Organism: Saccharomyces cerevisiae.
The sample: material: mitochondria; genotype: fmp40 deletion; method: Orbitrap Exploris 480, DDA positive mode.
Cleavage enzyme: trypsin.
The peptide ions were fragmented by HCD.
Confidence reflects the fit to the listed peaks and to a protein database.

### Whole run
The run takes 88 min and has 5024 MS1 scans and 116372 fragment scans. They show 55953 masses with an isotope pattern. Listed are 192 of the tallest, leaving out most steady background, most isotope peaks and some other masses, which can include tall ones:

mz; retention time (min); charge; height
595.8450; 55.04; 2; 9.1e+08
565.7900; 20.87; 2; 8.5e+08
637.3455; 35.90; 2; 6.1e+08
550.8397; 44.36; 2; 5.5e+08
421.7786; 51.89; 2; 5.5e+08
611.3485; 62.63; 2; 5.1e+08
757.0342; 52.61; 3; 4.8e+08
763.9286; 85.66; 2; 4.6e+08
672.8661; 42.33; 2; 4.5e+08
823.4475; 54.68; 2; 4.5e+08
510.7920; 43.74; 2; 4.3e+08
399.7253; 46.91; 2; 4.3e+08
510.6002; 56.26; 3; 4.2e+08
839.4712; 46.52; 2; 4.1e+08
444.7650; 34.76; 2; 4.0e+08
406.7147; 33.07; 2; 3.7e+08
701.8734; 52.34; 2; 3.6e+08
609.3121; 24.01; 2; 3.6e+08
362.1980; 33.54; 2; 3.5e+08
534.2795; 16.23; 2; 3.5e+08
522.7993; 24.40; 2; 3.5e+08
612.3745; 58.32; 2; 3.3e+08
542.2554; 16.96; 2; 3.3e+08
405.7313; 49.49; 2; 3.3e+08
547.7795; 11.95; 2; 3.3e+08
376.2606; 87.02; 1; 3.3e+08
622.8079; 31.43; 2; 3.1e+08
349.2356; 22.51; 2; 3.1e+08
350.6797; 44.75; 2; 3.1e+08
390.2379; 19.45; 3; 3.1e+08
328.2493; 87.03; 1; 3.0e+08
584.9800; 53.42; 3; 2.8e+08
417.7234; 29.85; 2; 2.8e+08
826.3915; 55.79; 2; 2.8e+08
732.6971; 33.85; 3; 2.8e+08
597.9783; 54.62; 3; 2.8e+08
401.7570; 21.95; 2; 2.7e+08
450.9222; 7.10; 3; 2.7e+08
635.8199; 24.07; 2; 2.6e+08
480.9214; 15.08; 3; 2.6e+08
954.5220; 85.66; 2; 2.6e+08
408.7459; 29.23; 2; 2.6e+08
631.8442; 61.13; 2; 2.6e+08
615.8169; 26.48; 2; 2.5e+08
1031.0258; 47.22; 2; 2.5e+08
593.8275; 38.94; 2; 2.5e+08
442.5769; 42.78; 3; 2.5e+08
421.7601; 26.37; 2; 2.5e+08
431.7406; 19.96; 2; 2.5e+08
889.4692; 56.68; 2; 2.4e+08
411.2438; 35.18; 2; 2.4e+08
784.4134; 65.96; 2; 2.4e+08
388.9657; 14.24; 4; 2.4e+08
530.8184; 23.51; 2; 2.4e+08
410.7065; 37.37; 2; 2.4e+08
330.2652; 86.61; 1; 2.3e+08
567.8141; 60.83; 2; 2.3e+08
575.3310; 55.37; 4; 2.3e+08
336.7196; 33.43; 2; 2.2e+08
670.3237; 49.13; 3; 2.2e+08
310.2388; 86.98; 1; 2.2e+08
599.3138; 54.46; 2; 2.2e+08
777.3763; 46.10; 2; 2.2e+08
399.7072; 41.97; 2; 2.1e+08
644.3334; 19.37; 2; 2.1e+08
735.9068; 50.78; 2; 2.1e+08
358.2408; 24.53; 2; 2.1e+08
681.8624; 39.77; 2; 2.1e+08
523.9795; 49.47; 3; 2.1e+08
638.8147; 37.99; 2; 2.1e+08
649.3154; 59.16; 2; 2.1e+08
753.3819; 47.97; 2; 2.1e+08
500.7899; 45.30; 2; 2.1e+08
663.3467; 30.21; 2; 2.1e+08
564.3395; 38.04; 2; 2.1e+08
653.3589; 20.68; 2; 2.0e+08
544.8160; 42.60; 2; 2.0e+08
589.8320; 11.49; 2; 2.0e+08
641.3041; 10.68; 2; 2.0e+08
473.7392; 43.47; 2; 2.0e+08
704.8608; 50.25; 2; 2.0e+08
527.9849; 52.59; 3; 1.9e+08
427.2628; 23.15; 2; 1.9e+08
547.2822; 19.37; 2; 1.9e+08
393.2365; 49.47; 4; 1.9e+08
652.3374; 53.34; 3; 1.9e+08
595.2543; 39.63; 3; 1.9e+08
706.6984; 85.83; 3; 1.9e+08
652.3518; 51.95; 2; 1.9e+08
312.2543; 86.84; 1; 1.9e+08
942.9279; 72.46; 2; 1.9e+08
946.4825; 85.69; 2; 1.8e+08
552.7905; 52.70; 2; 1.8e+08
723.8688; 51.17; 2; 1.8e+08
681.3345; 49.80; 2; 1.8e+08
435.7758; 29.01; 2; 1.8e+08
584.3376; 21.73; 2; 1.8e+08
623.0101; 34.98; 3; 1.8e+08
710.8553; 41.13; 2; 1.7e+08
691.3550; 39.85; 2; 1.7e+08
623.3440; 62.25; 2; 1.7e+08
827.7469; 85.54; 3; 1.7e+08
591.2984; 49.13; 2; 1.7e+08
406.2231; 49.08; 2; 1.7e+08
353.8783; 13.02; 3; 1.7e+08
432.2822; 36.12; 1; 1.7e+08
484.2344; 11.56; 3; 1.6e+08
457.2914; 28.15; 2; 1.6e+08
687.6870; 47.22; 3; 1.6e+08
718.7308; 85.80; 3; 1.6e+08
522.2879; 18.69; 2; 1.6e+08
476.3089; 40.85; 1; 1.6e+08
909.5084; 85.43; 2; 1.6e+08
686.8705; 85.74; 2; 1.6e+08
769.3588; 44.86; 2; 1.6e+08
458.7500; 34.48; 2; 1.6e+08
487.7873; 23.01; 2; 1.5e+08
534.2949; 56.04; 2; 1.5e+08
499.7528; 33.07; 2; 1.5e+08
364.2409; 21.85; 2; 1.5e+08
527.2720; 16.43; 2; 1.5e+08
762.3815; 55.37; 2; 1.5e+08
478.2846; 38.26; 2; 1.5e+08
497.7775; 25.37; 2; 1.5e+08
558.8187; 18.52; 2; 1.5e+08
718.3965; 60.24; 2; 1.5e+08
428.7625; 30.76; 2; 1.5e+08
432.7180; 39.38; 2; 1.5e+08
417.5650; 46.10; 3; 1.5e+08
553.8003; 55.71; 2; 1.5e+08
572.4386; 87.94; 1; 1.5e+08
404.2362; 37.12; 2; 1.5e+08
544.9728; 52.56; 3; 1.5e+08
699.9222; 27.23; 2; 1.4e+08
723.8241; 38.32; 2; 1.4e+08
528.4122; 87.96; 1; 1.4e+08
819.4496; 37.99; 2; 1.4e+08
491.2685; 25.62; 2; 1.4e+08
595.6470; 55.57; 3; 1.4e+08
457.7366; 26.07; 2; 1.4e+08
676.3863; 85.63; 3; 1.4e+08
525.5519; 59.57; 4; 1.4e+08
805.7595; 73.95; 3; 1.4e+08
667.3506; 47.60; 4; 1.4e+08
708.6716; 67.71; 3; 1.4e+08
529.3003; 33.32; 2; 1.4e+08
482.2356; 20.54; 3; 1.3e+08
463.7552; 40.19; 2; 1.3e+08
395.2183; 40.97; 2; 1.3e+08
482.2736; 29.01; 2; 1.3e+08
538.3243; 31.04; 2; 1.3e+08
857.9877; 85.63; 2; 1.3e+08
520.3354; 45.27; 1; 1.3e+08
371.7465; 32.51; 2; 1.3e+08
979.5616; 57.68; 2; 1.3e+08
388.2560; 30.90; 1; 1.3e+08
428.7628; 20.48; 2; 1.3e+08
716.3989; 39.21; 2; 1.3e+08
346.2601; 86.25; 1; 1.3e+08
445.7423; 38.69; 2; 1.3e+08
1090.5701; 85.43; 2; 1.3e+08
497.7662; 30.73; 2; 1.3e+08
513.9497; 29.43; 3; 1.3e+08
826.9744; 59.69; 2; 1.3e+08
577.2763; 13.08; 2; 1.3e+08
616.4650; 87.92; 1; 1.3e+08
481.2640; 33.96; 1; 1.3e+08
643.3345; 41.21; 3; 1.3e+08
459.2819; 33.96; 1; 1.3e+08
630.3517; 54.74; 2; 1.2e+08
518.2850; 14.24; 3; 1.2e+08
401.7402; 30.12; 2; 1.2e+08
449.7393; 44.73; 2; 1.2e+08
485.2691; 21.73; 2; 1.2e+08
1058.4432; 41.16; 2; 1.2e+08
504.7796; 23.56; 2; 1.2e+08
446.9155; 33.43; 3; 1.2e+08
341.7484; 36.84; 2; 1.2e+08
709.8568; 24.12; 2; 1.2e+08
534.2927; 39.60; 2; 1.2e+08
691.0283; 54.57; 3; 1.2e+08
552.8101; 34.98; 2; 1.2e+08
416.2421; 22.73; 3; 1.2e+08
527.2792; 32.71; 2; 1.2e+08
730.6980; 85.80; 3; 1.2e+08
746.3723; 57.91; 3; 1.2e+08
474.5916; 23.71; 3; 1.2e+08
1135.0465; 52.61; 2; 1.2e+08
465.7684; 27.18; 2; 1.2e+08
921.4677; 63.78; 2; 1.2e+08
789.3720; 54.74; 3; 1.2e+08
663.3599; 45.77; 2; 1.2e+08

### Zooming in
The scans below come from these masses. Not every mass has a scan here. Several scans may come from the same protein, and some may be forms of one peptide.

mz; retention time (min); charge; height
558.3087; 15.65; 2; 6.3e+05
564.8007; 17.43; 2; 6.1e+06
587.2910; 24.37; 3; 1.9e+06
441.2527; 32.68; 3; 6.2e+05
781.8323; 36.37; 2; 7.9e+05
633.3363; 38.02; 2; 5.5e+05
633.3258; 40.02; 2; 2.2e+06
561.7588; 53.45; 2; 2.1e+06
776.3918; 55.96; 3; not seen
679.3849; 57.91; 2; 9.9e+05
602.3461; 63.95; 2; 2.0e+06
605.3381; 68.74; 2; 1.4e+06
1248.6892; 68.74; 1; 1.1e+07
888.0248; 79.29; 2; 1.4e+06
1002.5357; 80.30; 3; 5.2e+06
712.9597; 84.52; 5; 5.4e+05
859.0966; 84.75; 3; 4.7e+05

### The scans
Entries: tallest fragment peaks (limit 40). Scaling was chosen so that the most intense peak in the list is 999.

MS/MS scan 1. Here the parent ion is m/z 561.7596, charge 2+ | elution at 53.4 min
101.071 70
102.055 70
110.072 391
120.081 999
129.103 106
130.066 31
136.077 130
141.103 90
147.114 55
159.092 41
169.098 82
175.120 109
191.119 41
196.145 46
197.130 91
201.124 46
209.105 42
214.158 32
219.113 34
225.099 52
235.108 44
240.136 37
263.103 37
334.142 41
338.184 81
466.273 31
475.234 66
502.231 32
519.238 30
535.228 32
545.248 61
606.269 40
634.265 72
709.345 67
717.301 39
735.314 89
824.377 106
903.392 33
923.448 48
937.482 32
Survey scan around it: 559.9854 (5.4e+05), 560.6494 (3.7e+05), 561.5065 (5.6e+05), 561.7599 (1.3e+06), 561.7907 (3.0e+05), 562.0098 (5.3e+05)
Possible sequences: no confident match

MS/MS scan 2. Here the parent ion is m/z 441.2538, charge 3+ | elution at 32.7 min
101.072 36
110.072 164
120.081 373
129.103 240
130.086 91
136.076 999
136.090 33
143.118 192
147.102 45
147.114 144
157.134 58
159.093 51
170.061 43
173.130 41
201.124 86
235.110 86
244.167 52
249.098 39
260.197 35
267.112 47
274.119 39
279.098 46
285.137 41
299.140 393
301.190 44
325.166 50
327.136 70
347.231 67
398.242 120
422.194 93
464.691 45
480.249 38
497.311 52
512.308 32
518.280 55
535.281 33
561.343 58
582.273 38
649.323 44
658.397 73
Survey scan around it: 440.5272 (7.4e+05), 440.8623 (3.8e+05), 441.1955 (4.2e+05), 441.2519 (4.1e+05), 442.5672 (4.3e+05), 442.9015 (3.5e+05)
Possible sequences:
  FHHINLNVSLK (confidence 0.99)
Interpreted peaks:
101.072 36 unassigned
110.072 164 immonium H
120.081 373 immonium F
129.103 240 y1-H2O
130.086 91 y1-NH3
136.076 999 unassigned
136.090 33 unassigned
143.118 192 unassigned
147.102 45 unassigned
147.114 144 y1
157.134 58 unassigned
159.093 51 unassigned
170.061 43 unassigned
173.130 41 unassigned
201.124 86 unassigned
235.110 86 unassigned
244.167 52 unassigned
249.098 39 unassigned
260.197 35 y2
267.112 47 unassigned
274.119 39 unassigned
279.098 46 unassigned
285.137 41 b2
299.140 393 unassigned
301.190 44 unassigned
325.166 50 b5^2+
327.136 70 unassigned
347.231 67 y3
398.242 120 unassigned
422.194 93 b3
464.691 45 unassigned
480.249 38 unassigned
497.311 52 unassigned
512.308 32 unassigned
518.280 55 unassigned
535.281 33 b4
561.343 58 unassigned
582.273 38 unassigned
649.323 44 b5
658.397 73 unassigned

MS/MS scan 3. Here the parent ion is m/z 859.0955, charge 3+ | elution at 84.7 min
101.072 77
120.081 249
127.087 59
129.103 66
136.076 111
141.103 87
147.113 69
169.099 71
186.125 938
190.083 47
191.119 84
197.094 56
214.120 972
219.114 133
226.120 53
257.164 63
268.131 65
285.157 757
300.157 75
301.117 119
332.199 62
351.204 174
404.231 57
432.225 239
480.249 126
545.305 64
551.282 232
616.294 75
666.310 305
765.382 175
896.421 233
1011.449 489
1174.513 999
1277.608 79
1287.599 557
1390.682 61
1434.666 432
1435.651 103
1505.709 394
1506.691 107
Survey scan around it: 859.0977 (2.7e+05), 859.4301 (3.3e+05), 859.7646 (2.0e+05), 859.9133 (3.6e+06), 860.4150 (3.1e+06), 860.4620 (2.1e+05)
Possible sequences:
  DGQVEILADIMLTNSTSHLSSESK (confidence 0.60)
Interpreted peaks:
101.072 77 immonium Q
120.081 249 unassigned
127.087 59 unassigned
129.103 66 y1-H2O
136.076 111 unassigned
141.103 87 unassigned
147.113 69 y1
169.099 71 unassigned
186.125 938 unassigned
190.083 47 unassigned
191.119 84 unassigned
197.094 56 unassigned
214.120 972 unassigned
219.114 133 unassigned
226.120 53 unassigned
257.164 63 unassigned
268.131 65 unassigned
285.157 757 unassigned
300.157 75 unassigned
301.117 119 b3
332.199 62 unassigned
351.204 174 unassigned
404.231 57 unassigned
432.225 239 unassigned
480.249 126 unassigned
545.305 64 unassigned
551.282 232 unassigned
616.294 75 unassigned
666.310 305 unassigned
765.382 175 unassigned
896.421 233 unassigned
1011.449 489 unassigned
1174.513 999 unassigned
1277.608 79 y12
1287.599 557 unassigned
1390.682 61 y13
1434.666 432 unassigned
1435.651 103 unassigned
1505.709 394 unassigned
1506.691 107 unassigned

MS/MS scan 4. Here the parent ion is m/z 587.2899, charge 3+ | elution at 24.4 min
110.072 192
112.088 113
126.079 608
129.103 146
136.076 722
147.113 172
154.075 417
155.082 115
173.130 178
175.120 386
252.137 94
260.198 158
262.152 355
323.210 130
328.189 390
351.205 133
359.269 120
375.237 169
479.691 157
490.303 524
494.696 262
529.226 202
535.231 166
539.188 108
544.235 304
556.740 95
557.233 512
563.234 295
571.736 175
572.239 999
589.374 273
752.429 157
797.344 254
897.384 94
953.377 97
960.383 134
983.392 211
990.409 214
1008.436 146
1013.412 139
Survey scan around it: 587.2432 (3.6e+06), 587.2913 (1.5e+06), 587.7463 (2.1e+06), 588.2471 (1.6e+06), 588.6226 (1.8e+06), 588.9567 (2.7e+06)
Possible sequences:
  TVTHQDDPNYVTTLR (confidence 0.90)
Interpreted peaks:
110.072 192 immonium H
112.088 113 immonium R-NH3
126.079 608 unassigned
129.103 146 unassigned
136.076 722 immonium Y
147.113 172 unassigned
154.075 417 unassigned
155.082 115 unassigned
173.130 178 a2
175.120 386 y1
252.137 94 unassigned
260.198 158 unassigned
262.152 355 unassigned
323.210 130 unassigned
328.189 390 unassigned
351.205 133 unassigned
359.269 120 unassigned
375.237 169 unassigned
479.691 157 unassigned
490.303 524 y4
494.696 262 unassigned
529.226 202 unassigned
535.231 166 unassigned
539.188 108 unassigned
544.235 304 unassigned
556.740 95 unassigned
557.233 512 unassigned
563.234 295 unassigned
571.736 175 unassigned
572.239 999 unassigned
589.374 273 y5
752.429 157 y6
797.344 254 b7
897.384 94 unassigned
953.377 97 unassigned
960.383 134 unassigned
983.392 211 unassigned
990.409 214 b9-H2O
1008.436 146 b9
1013.412 139 unassigned

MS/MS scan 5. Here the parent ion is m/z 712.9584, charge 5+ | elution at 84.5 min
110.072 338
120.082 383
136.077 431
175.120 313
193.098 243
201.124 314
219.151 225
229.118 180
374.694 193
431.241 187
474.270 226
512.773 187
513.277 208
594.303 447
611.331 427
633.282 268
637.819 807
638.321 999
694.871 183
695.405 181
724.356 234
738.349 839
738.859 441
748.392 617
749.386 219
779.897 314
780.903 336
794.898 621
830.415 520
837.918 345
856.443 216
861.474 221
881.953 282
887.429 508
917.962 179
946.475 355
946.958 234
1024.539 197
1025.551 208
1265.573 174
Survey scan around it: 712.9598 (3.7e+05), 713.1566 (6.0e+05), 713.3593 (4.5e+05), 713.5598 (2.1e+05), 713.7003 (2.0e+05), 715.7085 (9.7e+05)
Possible sequences:
  N[+0.9840]GTHTLM[+15.9949]ELNHPIIANLDGNISYYIHHALDR picked at isotope +1 (confidence 0.80)
  NGTHTLM[+15.9949]ELN[+0.9840]HPIIANLDGNISYYIHHALDR picked at isotope +1 (confidence 0.10)
Interpreted peaks for the first candidate:
110.072 338 immonium H
120.082 383 unassigned
136.077 431 immonium Y
175.120 313 y1
193.098 243 unassigned
201.124 314 internal IS
219.151 225 unassigned
229.118 180 internal LD
374.694 193 y6^2+
431.241 187 y7^2+
474.270 226 y4
512.773 187 y8^2+
513.277 208 y8^2+ iso1
594.303 447 y9^2+
611.331 427 y5
633.282 268 b11^2+
637.819 807 y10^2+
638.321 999 y10^2+ iso1
694.871 183 unassigned
695.405 181 unassigned
724.356 234 unassigned
738.349 839 b13^2+
738.859 441 unassigned
748.392 617 y6
749.386 219 unassigned
779.897 314 y13^2+
780.903 336 unassigned
794.898 621 b14^2+
830.415 520 b15^2+
837.918 345 unassigned
856.443 216 unassigned
861.474 221 y7
881.953 282 unassigned
887.429 508 b16^2+
917.962 179 unassigned
946.475 355 unassigned
946.958 234 unassigned
1024.539 197 y8
1025.551 208 y8 iso1
1265.573 174 b11

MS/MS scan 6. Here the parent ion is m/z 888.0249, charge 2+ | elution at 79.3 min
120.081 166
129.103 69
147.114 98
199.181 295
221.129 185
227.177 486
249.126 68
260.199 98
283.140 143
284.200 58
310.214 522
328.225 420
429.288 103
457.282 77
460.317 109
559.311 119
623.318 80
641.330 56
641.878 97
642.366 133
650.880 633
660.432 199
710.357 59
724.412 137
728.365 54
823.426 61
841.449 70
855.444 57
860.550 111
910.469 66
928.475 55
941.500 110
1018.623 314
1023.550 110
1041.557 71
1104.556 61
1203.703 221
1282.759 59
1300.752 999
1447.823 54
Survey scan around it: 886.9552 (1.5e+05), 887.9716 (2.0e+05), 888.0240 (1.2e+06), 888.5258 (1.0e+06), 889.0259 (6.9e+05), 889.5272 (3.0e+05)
Possible sequences:
  LLTFPGQGTSISISILK (confidence 0.99)
Interpreted peaks:
120.081 166 immonium F
129.103 69 y1-H2O
147.114 98 y1
199.181 295 a2
221.129 185 internal TF-CO
227.177 486 b2
249.126 68 internal TF
260.199 98 y2
283.140 143 internal PGQ
284.200 58 unassigned
310.214 522 b3-H2O
328.225 420 b3
429.288 103 unassigned
457.282 77 b4-H2O
460.317 109 y4
559.311 119 unassigned
623.318 80 unassigned
641.330 56 unassigned
641.878 97 y13-H2O^2+
642.366 133 y13-NH3^2+
650.880 633 y13^2+
660.432 199 y6
710.357 59 unassigned
724.412 137 y14^2+
728.365 54 unassigned
823.426 61 unassigned
841.449 70 unassigned
855.444 57 unassigned
860.550 111 y8
910.469 66 unassigned
928.475 55 unassigned
941.500 110 unassigned
1018.623 314 y10
1023.550 110 unassigned
1041.557 71 unassigned
1104.556 61 unassigned
1203.703 221 y12
1282.759 59 unassigned
1300.752 999 y13
1447.823 54 y14

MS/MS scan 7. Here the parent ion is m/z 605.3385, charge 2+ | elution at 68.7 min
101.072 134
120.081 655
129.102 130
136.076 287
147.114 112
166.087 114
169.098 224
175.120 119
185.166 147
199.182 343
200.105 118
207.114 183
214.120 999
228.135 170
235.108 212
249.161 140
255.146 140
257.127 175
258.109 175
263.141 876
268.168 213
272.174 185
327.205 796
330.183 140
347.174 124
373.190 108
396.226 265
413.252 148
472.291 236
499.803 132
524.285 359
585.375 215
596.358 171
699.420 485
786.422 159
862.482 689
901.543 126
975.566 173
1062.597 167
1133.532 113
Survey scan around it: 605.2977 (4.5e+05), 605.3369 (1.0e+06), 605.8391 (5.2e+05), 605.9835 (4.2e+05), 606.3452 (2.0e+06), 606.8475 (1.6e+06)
Possible sequences:
  FSIYNLSLPR (confidence 0.99)
Interpreted peaks:
101.072 134 unassigned
120.081 655 immonium F
129.102 130 unassigned
136.076 287 immonium Y
147.114 112 unassigned
166.087 114 unassigned
169.098 224 unassigned
175.120 119 y1
185.166 147 unassigned
199.182 343 unassigned
200.105 118 unassigned
207.114 183 a2
214.120 999 unassigned
228.135 170 unassigned
235.108 212 b2
249.161 140 unassigned
255.146 140 y2-NH3
257.127 175 unassigned
258.109 175 unassigned
263.141 876 unassigned
268.168 213 unassigned
272.174 185 y2
327.205 796 unassigned
330.183 140 b3-H2O
347.174 124 unassigned
373.190 108 unassigned
396.226 265 unassigned
413.252 148 unassigned
472.291 236 y4
499.803 132 unassigned
524.285 359 unassigned
585.375 215 y5
596.358 171 unassigned
699.420 485 y6
786.422 159 unassigned
862.482 689 y7
901.543 126 unassigned
975.566 173 y8
1062.597 167 y9
1133.532 113 unassigned

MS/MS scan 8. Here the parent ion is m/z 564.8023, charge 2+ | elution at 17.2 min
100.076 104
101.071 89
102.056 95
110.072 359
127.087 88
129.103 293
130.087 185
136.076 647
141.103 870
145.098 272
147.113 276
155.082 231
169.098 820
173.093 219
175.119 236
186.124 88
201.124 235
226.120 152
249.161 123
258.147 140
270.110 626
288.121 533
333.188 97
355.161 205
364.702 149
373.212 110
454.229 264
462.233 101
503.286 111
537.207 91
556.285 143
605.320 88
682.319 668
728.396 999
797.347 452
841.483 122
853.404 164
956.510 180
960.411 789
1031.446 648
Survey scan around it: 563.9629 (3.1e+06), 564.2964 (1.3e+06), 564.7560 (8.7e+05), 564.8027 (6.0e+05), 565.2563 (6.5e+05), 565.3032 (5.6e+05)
Possible sequences:
  ATDLPQEVQK (confidence 0.99)
Interpreted peaks:
100.076 104 unassigned
101.071 89 immonium Q
102.056 95 immonium E
110.072 359 unassigned
127.087 88 unassigned
129.103 293 y1-H2O
130.087 185 y1-NH3
136.076 647 unassigned
141.103 870 unassigned
145.098 272 a2
147.113 276 y1
155.082 231 b2-H2O
169.098 820 unassigned
173.093 219 b2
175.119 236 unassigned
186.124 88 unassigned
201.124 235 unassigned
226.120 152 unassigned
249.161 123 unassigned
258.147 140 y2-NH3
270.110 626 b3-H2O
288.121 533 b3
333.188 97 unassigned
355.161 205 internal PQE
364.702 149 y6^2+
373.212 110 unassigned
454.229 264 internal DLPQ
462.233 101 unassigned
503.286 111 y4
537.207 91 unassigned
556.285 143 precursor-NH3^2+
605.320 88 unassigned
682.319 668 unassigned
728.396 999 y6
797.347 452 unassigned
841.483 122 y7
853.404 164 unassigned
956.510 180 y8
960.411 789 unassigned
1031.446 648 unassigned

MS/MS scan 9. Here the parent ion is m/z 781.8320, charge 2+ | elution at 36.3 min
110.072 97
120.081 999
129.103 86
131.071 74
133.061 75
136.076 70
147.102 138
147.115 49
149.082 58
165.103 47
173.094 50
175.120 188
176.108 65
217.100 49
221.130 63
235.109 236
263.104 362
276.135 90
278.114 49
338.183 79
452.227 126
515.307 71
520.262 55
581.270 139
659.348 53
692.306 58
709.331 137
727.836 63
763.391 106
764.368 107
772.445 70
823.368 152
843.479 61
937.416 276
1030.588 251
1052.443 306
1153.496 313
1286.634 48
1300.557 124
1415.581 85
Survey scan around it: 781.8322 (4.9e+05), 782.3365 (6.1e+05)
Possible sequences:
  FDFTDNNQENYR (confidence 0.99)
Interpreted peaks:
110.072 97 unassigned
120.081 999 immonium F
129.103 86 unassigned
131.071 74 unassigned
133.061 75 unassigned
136.076 70 immonium Y
147.102 138 unassigned
147.115 49 unassigned
149.082 58 unassigned
165.103 47 unassigned
173.094 50 unassigned
175.120 188 y1
176.108 65 unassigned
217.100 49 unassigned
221.130 63 unassigned
235.109 236 a2
263.104 362 b2
276.135 90 unassigned
278.114 49 internal NY
338.183 79 y2
452.227 126 y3
515.307 71 unassigned
520.262 55 unassigned
581.270 139 y4
659.348 53 unassigned
692.306 58 y5-NH3
709.331 137 y5
727.836 63 unassigned
763.391 106 unassigned
764.368 107 unassigned
772.445 70 unassigned
823.368 152 y6
843.479 61 unassigned
937.416 276 y7
1030.588 251 unassigned
1052.443 306 y8
1153.496 313 y9
1286.634 48 unassigned
1300.557 124 y10
1415.581 85 y11

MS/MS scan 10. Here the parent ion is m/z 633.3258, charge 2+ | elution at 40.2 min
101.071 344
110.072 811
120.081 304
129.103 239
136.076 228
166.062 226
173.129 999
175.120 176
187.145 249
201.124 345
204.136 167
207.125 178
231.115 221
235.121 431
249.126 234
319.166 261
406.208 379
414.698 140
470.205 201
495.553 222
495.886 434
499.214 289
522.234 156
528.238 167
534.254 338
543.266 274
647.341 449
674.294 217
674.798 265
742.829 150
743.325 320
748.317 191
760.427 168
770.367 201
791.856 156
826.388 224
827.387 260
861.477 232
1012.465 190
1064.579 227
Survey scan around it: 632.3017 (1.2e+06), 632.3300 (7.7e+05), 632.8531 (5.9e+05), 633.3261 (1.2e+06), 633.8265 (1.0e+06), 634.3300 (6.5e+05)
Possible sequences:
  EFQTILSQN[+0.9840]GK (confidence 0.99)
Interpreted peaks:
101.071 344 immonium Q
110.072 811 unassigned
120.081 304 immonium F
129.103 239 y1-H2O
136.076 228 unassigned
166.062 226 unassigned
173.129 999 unassigned
175.120 176 unassigned
187.145 249 unassigned
201.124 345 unassigned
204.136 167 y2
207.125 178 unassigned
231.115 221 unassigned
235.121 431 unassigned
249.126 234 a2
319.166 261 y3
406.208 379 unassigned
414.698 140 unassigned
470.205 201 unassigned
495.553 222 unassigned
495.886 434 unassigned
499.214 289 unassigned
522.234 156 unassigned
528.238 167 unassigned
534.254 338 y5
543.266 274 unassigned
647.341 449 y6
674.294 217 unassigned
674.798 265 unassigned
742.829 150 unassigned
743.325 320 unassigned
748.317 191 unassigned
760.427 168 y7
770.367 201 unassigned
791.856 156 unassigned
826.388 224 unassigned
827.387 260 unassigned
861.477 232 y8
1012.465 190 unassigned
1064.579 227 unassigned

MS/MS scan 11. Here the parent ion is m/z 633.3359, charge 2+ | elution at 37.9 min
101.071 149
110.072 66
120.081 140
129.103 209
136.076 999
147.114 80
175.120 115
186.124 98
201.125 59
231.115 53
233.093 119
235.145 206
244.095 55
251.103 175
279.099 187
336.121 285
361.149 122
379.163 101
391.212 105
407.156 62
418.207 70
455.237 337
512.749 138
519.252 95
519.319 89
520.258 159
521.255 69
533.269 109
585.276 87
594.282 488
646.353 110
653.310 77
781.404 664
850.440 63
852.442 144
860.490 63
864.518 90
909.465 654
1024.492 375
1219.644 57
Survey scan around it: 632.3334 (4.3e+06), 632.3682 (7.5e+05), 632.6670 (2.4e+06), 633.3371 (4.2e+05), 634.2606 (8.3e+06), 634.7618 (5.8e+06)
Possible sequences:
  EFQTILSQNGK picked at isotope +1 (confidence 0.80)
Interpreted peaks:
101.071 149 immonium Q
110.072 66 unassigned
120.081 140 immonium F
129.103 209 y1-H2O
136.076 999 unassigned
147.114 80 y1
175.120 115 unassigned
186.124 98 y2-H2O
201.125 59 unassigned
231.115 53 unassigned
233.093 119 unassigned
235.145 206 unassigned
244.095 55 unassigned
251.103 175 unassigned
279.099 187 unassigned
336.121 285 unassigned
361.149 122 unassigned
379.163 101 unassigned
391.212 105 unassigned
407.156 62 unassigned
418.207 70 unassigned
455.237 337 unassigned
512.749 138 unassigned
519.252 95 unassigned
519.319 89 unassigned
520.258 159 unassigned
521.255 69 unassigned
533.269 109 y5
585.276 87 unassigned
594.282 488 unassigned
646.353 110 y6
653.310 77 unassigned
781.404 664 unassigned
850.440 63 unassigned
852.442 144 unassigned
860.490 63 y8
864.518 90 unassigned
909.465 654 unassigned
1024.492 375 unassigned
1219.644 57 unassigned

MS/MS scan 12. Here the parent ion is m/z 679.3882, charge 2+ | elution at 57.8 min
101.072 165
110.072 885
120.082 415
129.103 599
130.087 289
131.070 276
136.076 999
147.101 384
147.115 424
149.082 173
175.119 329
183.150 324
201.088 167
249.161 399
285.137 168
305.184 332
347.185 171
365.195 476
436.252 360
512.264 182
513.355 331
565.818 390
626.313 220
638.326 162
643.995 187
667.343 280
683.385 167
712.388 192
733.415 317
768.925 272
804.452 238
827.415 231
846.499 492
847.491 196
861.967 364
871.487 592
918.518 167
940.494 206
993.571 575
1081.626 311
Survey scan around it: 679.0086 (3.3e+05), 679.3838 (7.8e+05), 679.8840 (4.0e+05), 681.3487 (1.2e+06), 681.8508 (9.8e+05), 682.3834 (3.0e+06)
Possible sequences:
  LNHFISDILSAK (confidence 0.90)
Interpreted peaks:
101.072 165 unassigned
110.072 885 immonium H
120.082 415 immonium F
129.103 599 y1-H2O
130.087 289 y1-NH3
131.070 276 unassigned
136.076 999 unassigned
147.101 384 unassigned
147.115 424 y1
149.082 173 unassigned
175.119 329 unassigned
183.150 324 unassigned
201.088 167 unassigned
249.161 399 unassigned
285.137 168 internal HF
305.184 332 y3
347.185 171 b3-H2O
365.195 476 b3
436.252 360 unassigned
512.264 182 b4
513.355 331 unassigned
565.818 390 y10^2+
626.313 220 unassigned
638.326 162 unassigned
643.995 187 unassigned
667.343 280 unassigned
683.385 167 unassigned
712.388 192 b6
733.415 317 y7
768.925 272 unassigned
804.452 238 unassigned
827.415 231 b7
846.499 492 y8
847.491 196 unassigned
861.967 364 unassigned
871.487 592 unassigned
918.518 167 unassigned
940.494 206 b8
993.571 575 y9
1081.626 311 unassigned

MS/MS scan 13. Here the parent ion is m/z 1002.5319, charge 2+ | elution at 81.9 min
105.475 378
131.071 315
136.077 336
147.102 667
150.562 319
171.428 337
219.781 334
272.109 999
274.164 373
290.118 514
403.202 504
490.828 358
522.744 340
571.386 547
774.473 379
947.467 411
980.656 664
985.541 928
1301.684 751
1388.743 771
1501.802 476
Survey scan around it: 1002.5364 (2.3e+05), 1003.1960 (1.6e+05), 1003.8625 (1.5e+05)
Possible sequences:
  ASMLVLSPDWESNSILIK picked at isotope +1 (confidence 0.90)
Interpreted peaks:
105.475 378 unassigned
131.071 315 unassigned
136.077 336 unassigned
147.102 667 unassigned
150.562 319 unassigned
171.428 337 unassigned
219.781 334 unassigned
272.109 999 b3-H2O
274.164 373 unassigned
290.118 514 b3
403.202 504 b4
490.828 358 unassigned
522.744 340 unassigned
571.386 547 unassigned
774.473 379 y7
947.467 411 unassigned
980.656 664 unassigned
985.541 928 unassigned
1301.684 751 y11
1388.743 771 unassigned
1501.802 476 y13

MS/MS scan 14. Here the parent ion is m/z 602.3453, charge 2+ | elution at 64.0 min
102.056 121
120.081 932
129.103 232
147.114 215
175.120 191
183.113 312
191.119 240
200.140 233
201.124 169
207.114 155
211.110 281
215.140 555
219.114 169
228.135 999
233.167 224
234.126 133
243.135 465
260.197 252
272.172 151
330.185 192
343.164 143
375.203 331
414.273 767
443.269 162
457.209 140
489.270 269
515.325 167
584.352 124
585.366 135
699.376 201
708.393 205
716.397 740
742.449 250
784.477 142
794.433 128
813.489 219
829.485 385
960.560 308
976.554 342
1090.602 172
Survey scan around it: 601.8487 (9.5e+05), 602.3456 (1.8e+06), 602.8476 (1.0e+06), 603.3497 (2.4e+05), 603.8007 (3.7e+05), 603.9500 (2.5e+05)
Possible sequences:
  LNFININDLK (confidence 0.99)
Interpreted peaks:
102.056 121 unassigned
120.081 932 immonium F
129.103 232 y1-H2O
147.114 215 y1
175.120 191 unassigned
183.113 312 unassigned
191.119 240 unassigned
200.140 233 a2
201.124 169 unassigned
207.114 155 unassigned
211.110 281 b2-NH3
215.140 555 unassigned
219.114 169 unassigned
228.135 999 b2
233.167 224 unassigned
234.126 133 unassigned
243.135 465 unassigned
260.197 252 y2
272.172 151 unassigned
330.185 192 unassigned
343.164 143 internal IND
375.203 331 b3
414.273 767 unassigned
443.269 162 unassigned
457.209 140 internal NIND
489.270 269 y4
515.325 167 unassigned
584.352 124 unassigned
585.366 135 unassigned
699.376 201 y6-NH3
708.393 205 unassigned
716.397 740 y6
742.449 250 unassigned
784.477 142 unassigned
794.433 128 unassigned
813.489 219 unassigned
829.485 385 y7
960.560 308 unassigned
976.554 342 y8
1090.602 172 y9

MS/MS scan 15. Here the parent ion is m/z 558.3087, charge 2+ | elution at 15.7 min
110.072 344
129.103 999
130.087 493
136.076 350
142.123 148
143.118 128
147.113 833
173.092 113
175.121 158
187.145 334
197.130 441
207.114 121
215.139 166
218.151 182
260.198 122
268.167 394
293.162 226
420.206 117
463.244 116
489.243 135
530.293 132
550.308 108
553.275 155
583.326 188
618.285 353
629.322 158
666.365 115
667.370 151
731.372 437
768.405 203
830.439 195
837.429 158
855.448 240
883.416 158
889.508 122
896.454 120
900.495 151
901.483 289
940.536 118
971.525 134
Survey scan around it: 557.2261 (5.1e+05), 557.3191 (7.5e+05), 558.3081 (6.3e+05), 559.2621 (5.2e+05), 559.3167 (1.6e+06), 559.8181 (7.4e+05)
Possible sequences:
  LTAVIENNNK (confidence 0.99)
Interpreted peaks:
110.072 344 unassigned
129.103 999 y1-H2O
130.087 493 y1-NH3
136.076 350 unassigned
142.123 148 unassigned
143.118 128 unassigned
147.113 833 y1
173.092 113 internal TA
175.121 158 unassigned
187.145 334 a2
197.130 441 b2-H2O
207.114 121 unassigned
215.139 166 b2
218.151 182 unassigned
260.198 122 unassigned
268.167 394 b3-H2O
293.162 226 unassigned
420.206 117 unassigned
463.244 116 unassigned
489.243 135 y4
530.293 132 unassigned
550.308 108 unassigned
553.275 155 unassigned
583.326 188 unassigned
618.285 353 y5
629.322 158 unassigned
666.365 115 unassigned
667.370 151 unassigned
731.372 437 y6
768.405 203 unassigned
830.439 195 y7
837.429 158 unassigned
855.448 240 unassigned
883.416 158 unassigned
889.508 122 unassigned
896.454 120 unassigned
900.495 151 unassigned
901.483 289 y8
940.536 118 unassigned
971.525 134 unassigned

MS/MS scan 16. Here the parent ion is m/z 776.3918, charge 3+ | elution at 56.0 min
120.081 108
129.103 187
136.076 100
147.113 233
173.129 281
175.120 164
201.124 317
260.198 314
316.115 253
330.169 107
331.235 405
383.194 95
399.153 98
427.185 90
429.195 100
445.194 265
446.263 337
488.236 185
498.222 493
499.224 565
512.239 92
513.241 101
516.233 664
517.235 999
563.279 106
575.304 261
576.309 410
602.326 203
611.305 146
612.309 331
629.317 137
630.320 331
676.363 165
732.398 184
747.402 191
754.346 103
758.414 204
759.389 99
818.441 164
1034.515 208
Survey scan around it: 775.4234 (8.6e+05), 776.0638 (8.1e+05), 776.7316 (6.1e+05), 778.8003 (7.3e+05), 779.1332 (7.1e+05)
Possible sequences:
  ATNGGSHGVINVSVSEAAIEASTR (confidence 0.90)
Interpreted peaks:
120.081 108 unassigned
129.103 187 unassigned
136.076 100 unassigned
147.113 233 unassigned
173.129 281 unassigned
175.120 164 y1
201.124 317 unassigned
260.198 314 unassigned
316.115 253 unassigned
330.169 107 y6-NH3^2+
331.235 405 unassigned
383.194 95 unassigned
399.153 98 unassigned
427.185 90 unassigned
429.195 100 unassigned
445.194 265 unassigned
446.263 337 unassigned
488.236 185 unassigned
498.222 493 unassigned
499.224 565 unassigned
512.239 92 unassigned
513.241 101 unassigned
516.233 664 unassigned
517.235 999 unassigned
563.279 106 y5
575.304 261 unassigned
576.309 410 unassigned
602.326 203 unassigned
611.305 146 unassigned
612.309 331 unassigned
629.317 137 unassigned
630.320 331 unassigned
676.363 165 y6
732.398 184 unassigned
747.402 191 y7
754.346 103 unassigned
758.414 204 unassigned
759.389 99 unassigned
818.441 164 y8
1034.515 208 y10

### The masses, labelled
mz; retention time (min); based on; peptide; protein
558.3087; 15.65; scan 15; LTAVIENNNK; MDM32
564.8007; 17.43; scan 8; ATDLPQEVQK; MCT1
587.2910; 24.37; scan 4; TVTHQDDPNYVTTLR; MDM32
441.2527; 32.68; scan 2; FHHINLNVSLK; MDM32
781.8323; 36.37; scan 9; FDFTDNNQENYR; MDM32
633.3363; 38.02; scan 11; EFQTILSQNGK picked at isotope +1 (uncertain); MCT1, if the peptide is right
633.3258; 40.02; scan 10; EFQTILSQN[+0.9840]GK; MCT1
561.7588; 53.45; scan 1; not assigned; -
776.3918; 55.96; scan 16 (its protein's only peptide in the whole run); ATNGGSHGVINVSVSEAAIEASTR; ADH5 (rests on one peptide)
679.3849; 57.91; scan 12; LNHFISDILSAK; MDM32
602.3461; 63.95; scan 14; LNFININDLK; MDM32
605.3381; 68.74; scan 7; FSIYNLSLPR; MDM32
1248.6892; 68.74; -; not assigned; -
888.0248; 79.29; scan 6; LLTFPGQGTSISISILK; MCT1
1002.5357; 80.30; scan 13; ASMLVLSPDWESNSILIK picked at isotope +1; MDM32
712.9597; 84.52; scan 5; N[+0.9840]GTHTLM[+15.9949]ELNHPIIANLDGNISYYIHHALDR picked at isotope +1 (uncertain); MCT1
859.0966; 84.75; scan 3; DGQVEILADIMLTNSTSHLSSESK (uncertain); MDM32, if the peptide is right

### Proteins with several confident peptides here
- Scans 2, 4, 7, 9, 12, 13, 14 and 15: 8 peptides of Mitochondrial distribution and morphology protein 32 (MDM32, Q12171). These scans cover residues 197-214, 229-239, 311-320, 323-334, 354-363 and 371-407 of its 622 residues. Scan 3 may belong here too.
- Scans 5, 6, 8 and 10: 4 peptides of Malonyl CoA-acyl carrier protein transacylase, mitochondrial (MCT1, Q12283). These scans cover residues 3-19, 28-38, 163-172 and 258-288 of its 360 residues. Scan 11 may belong here too.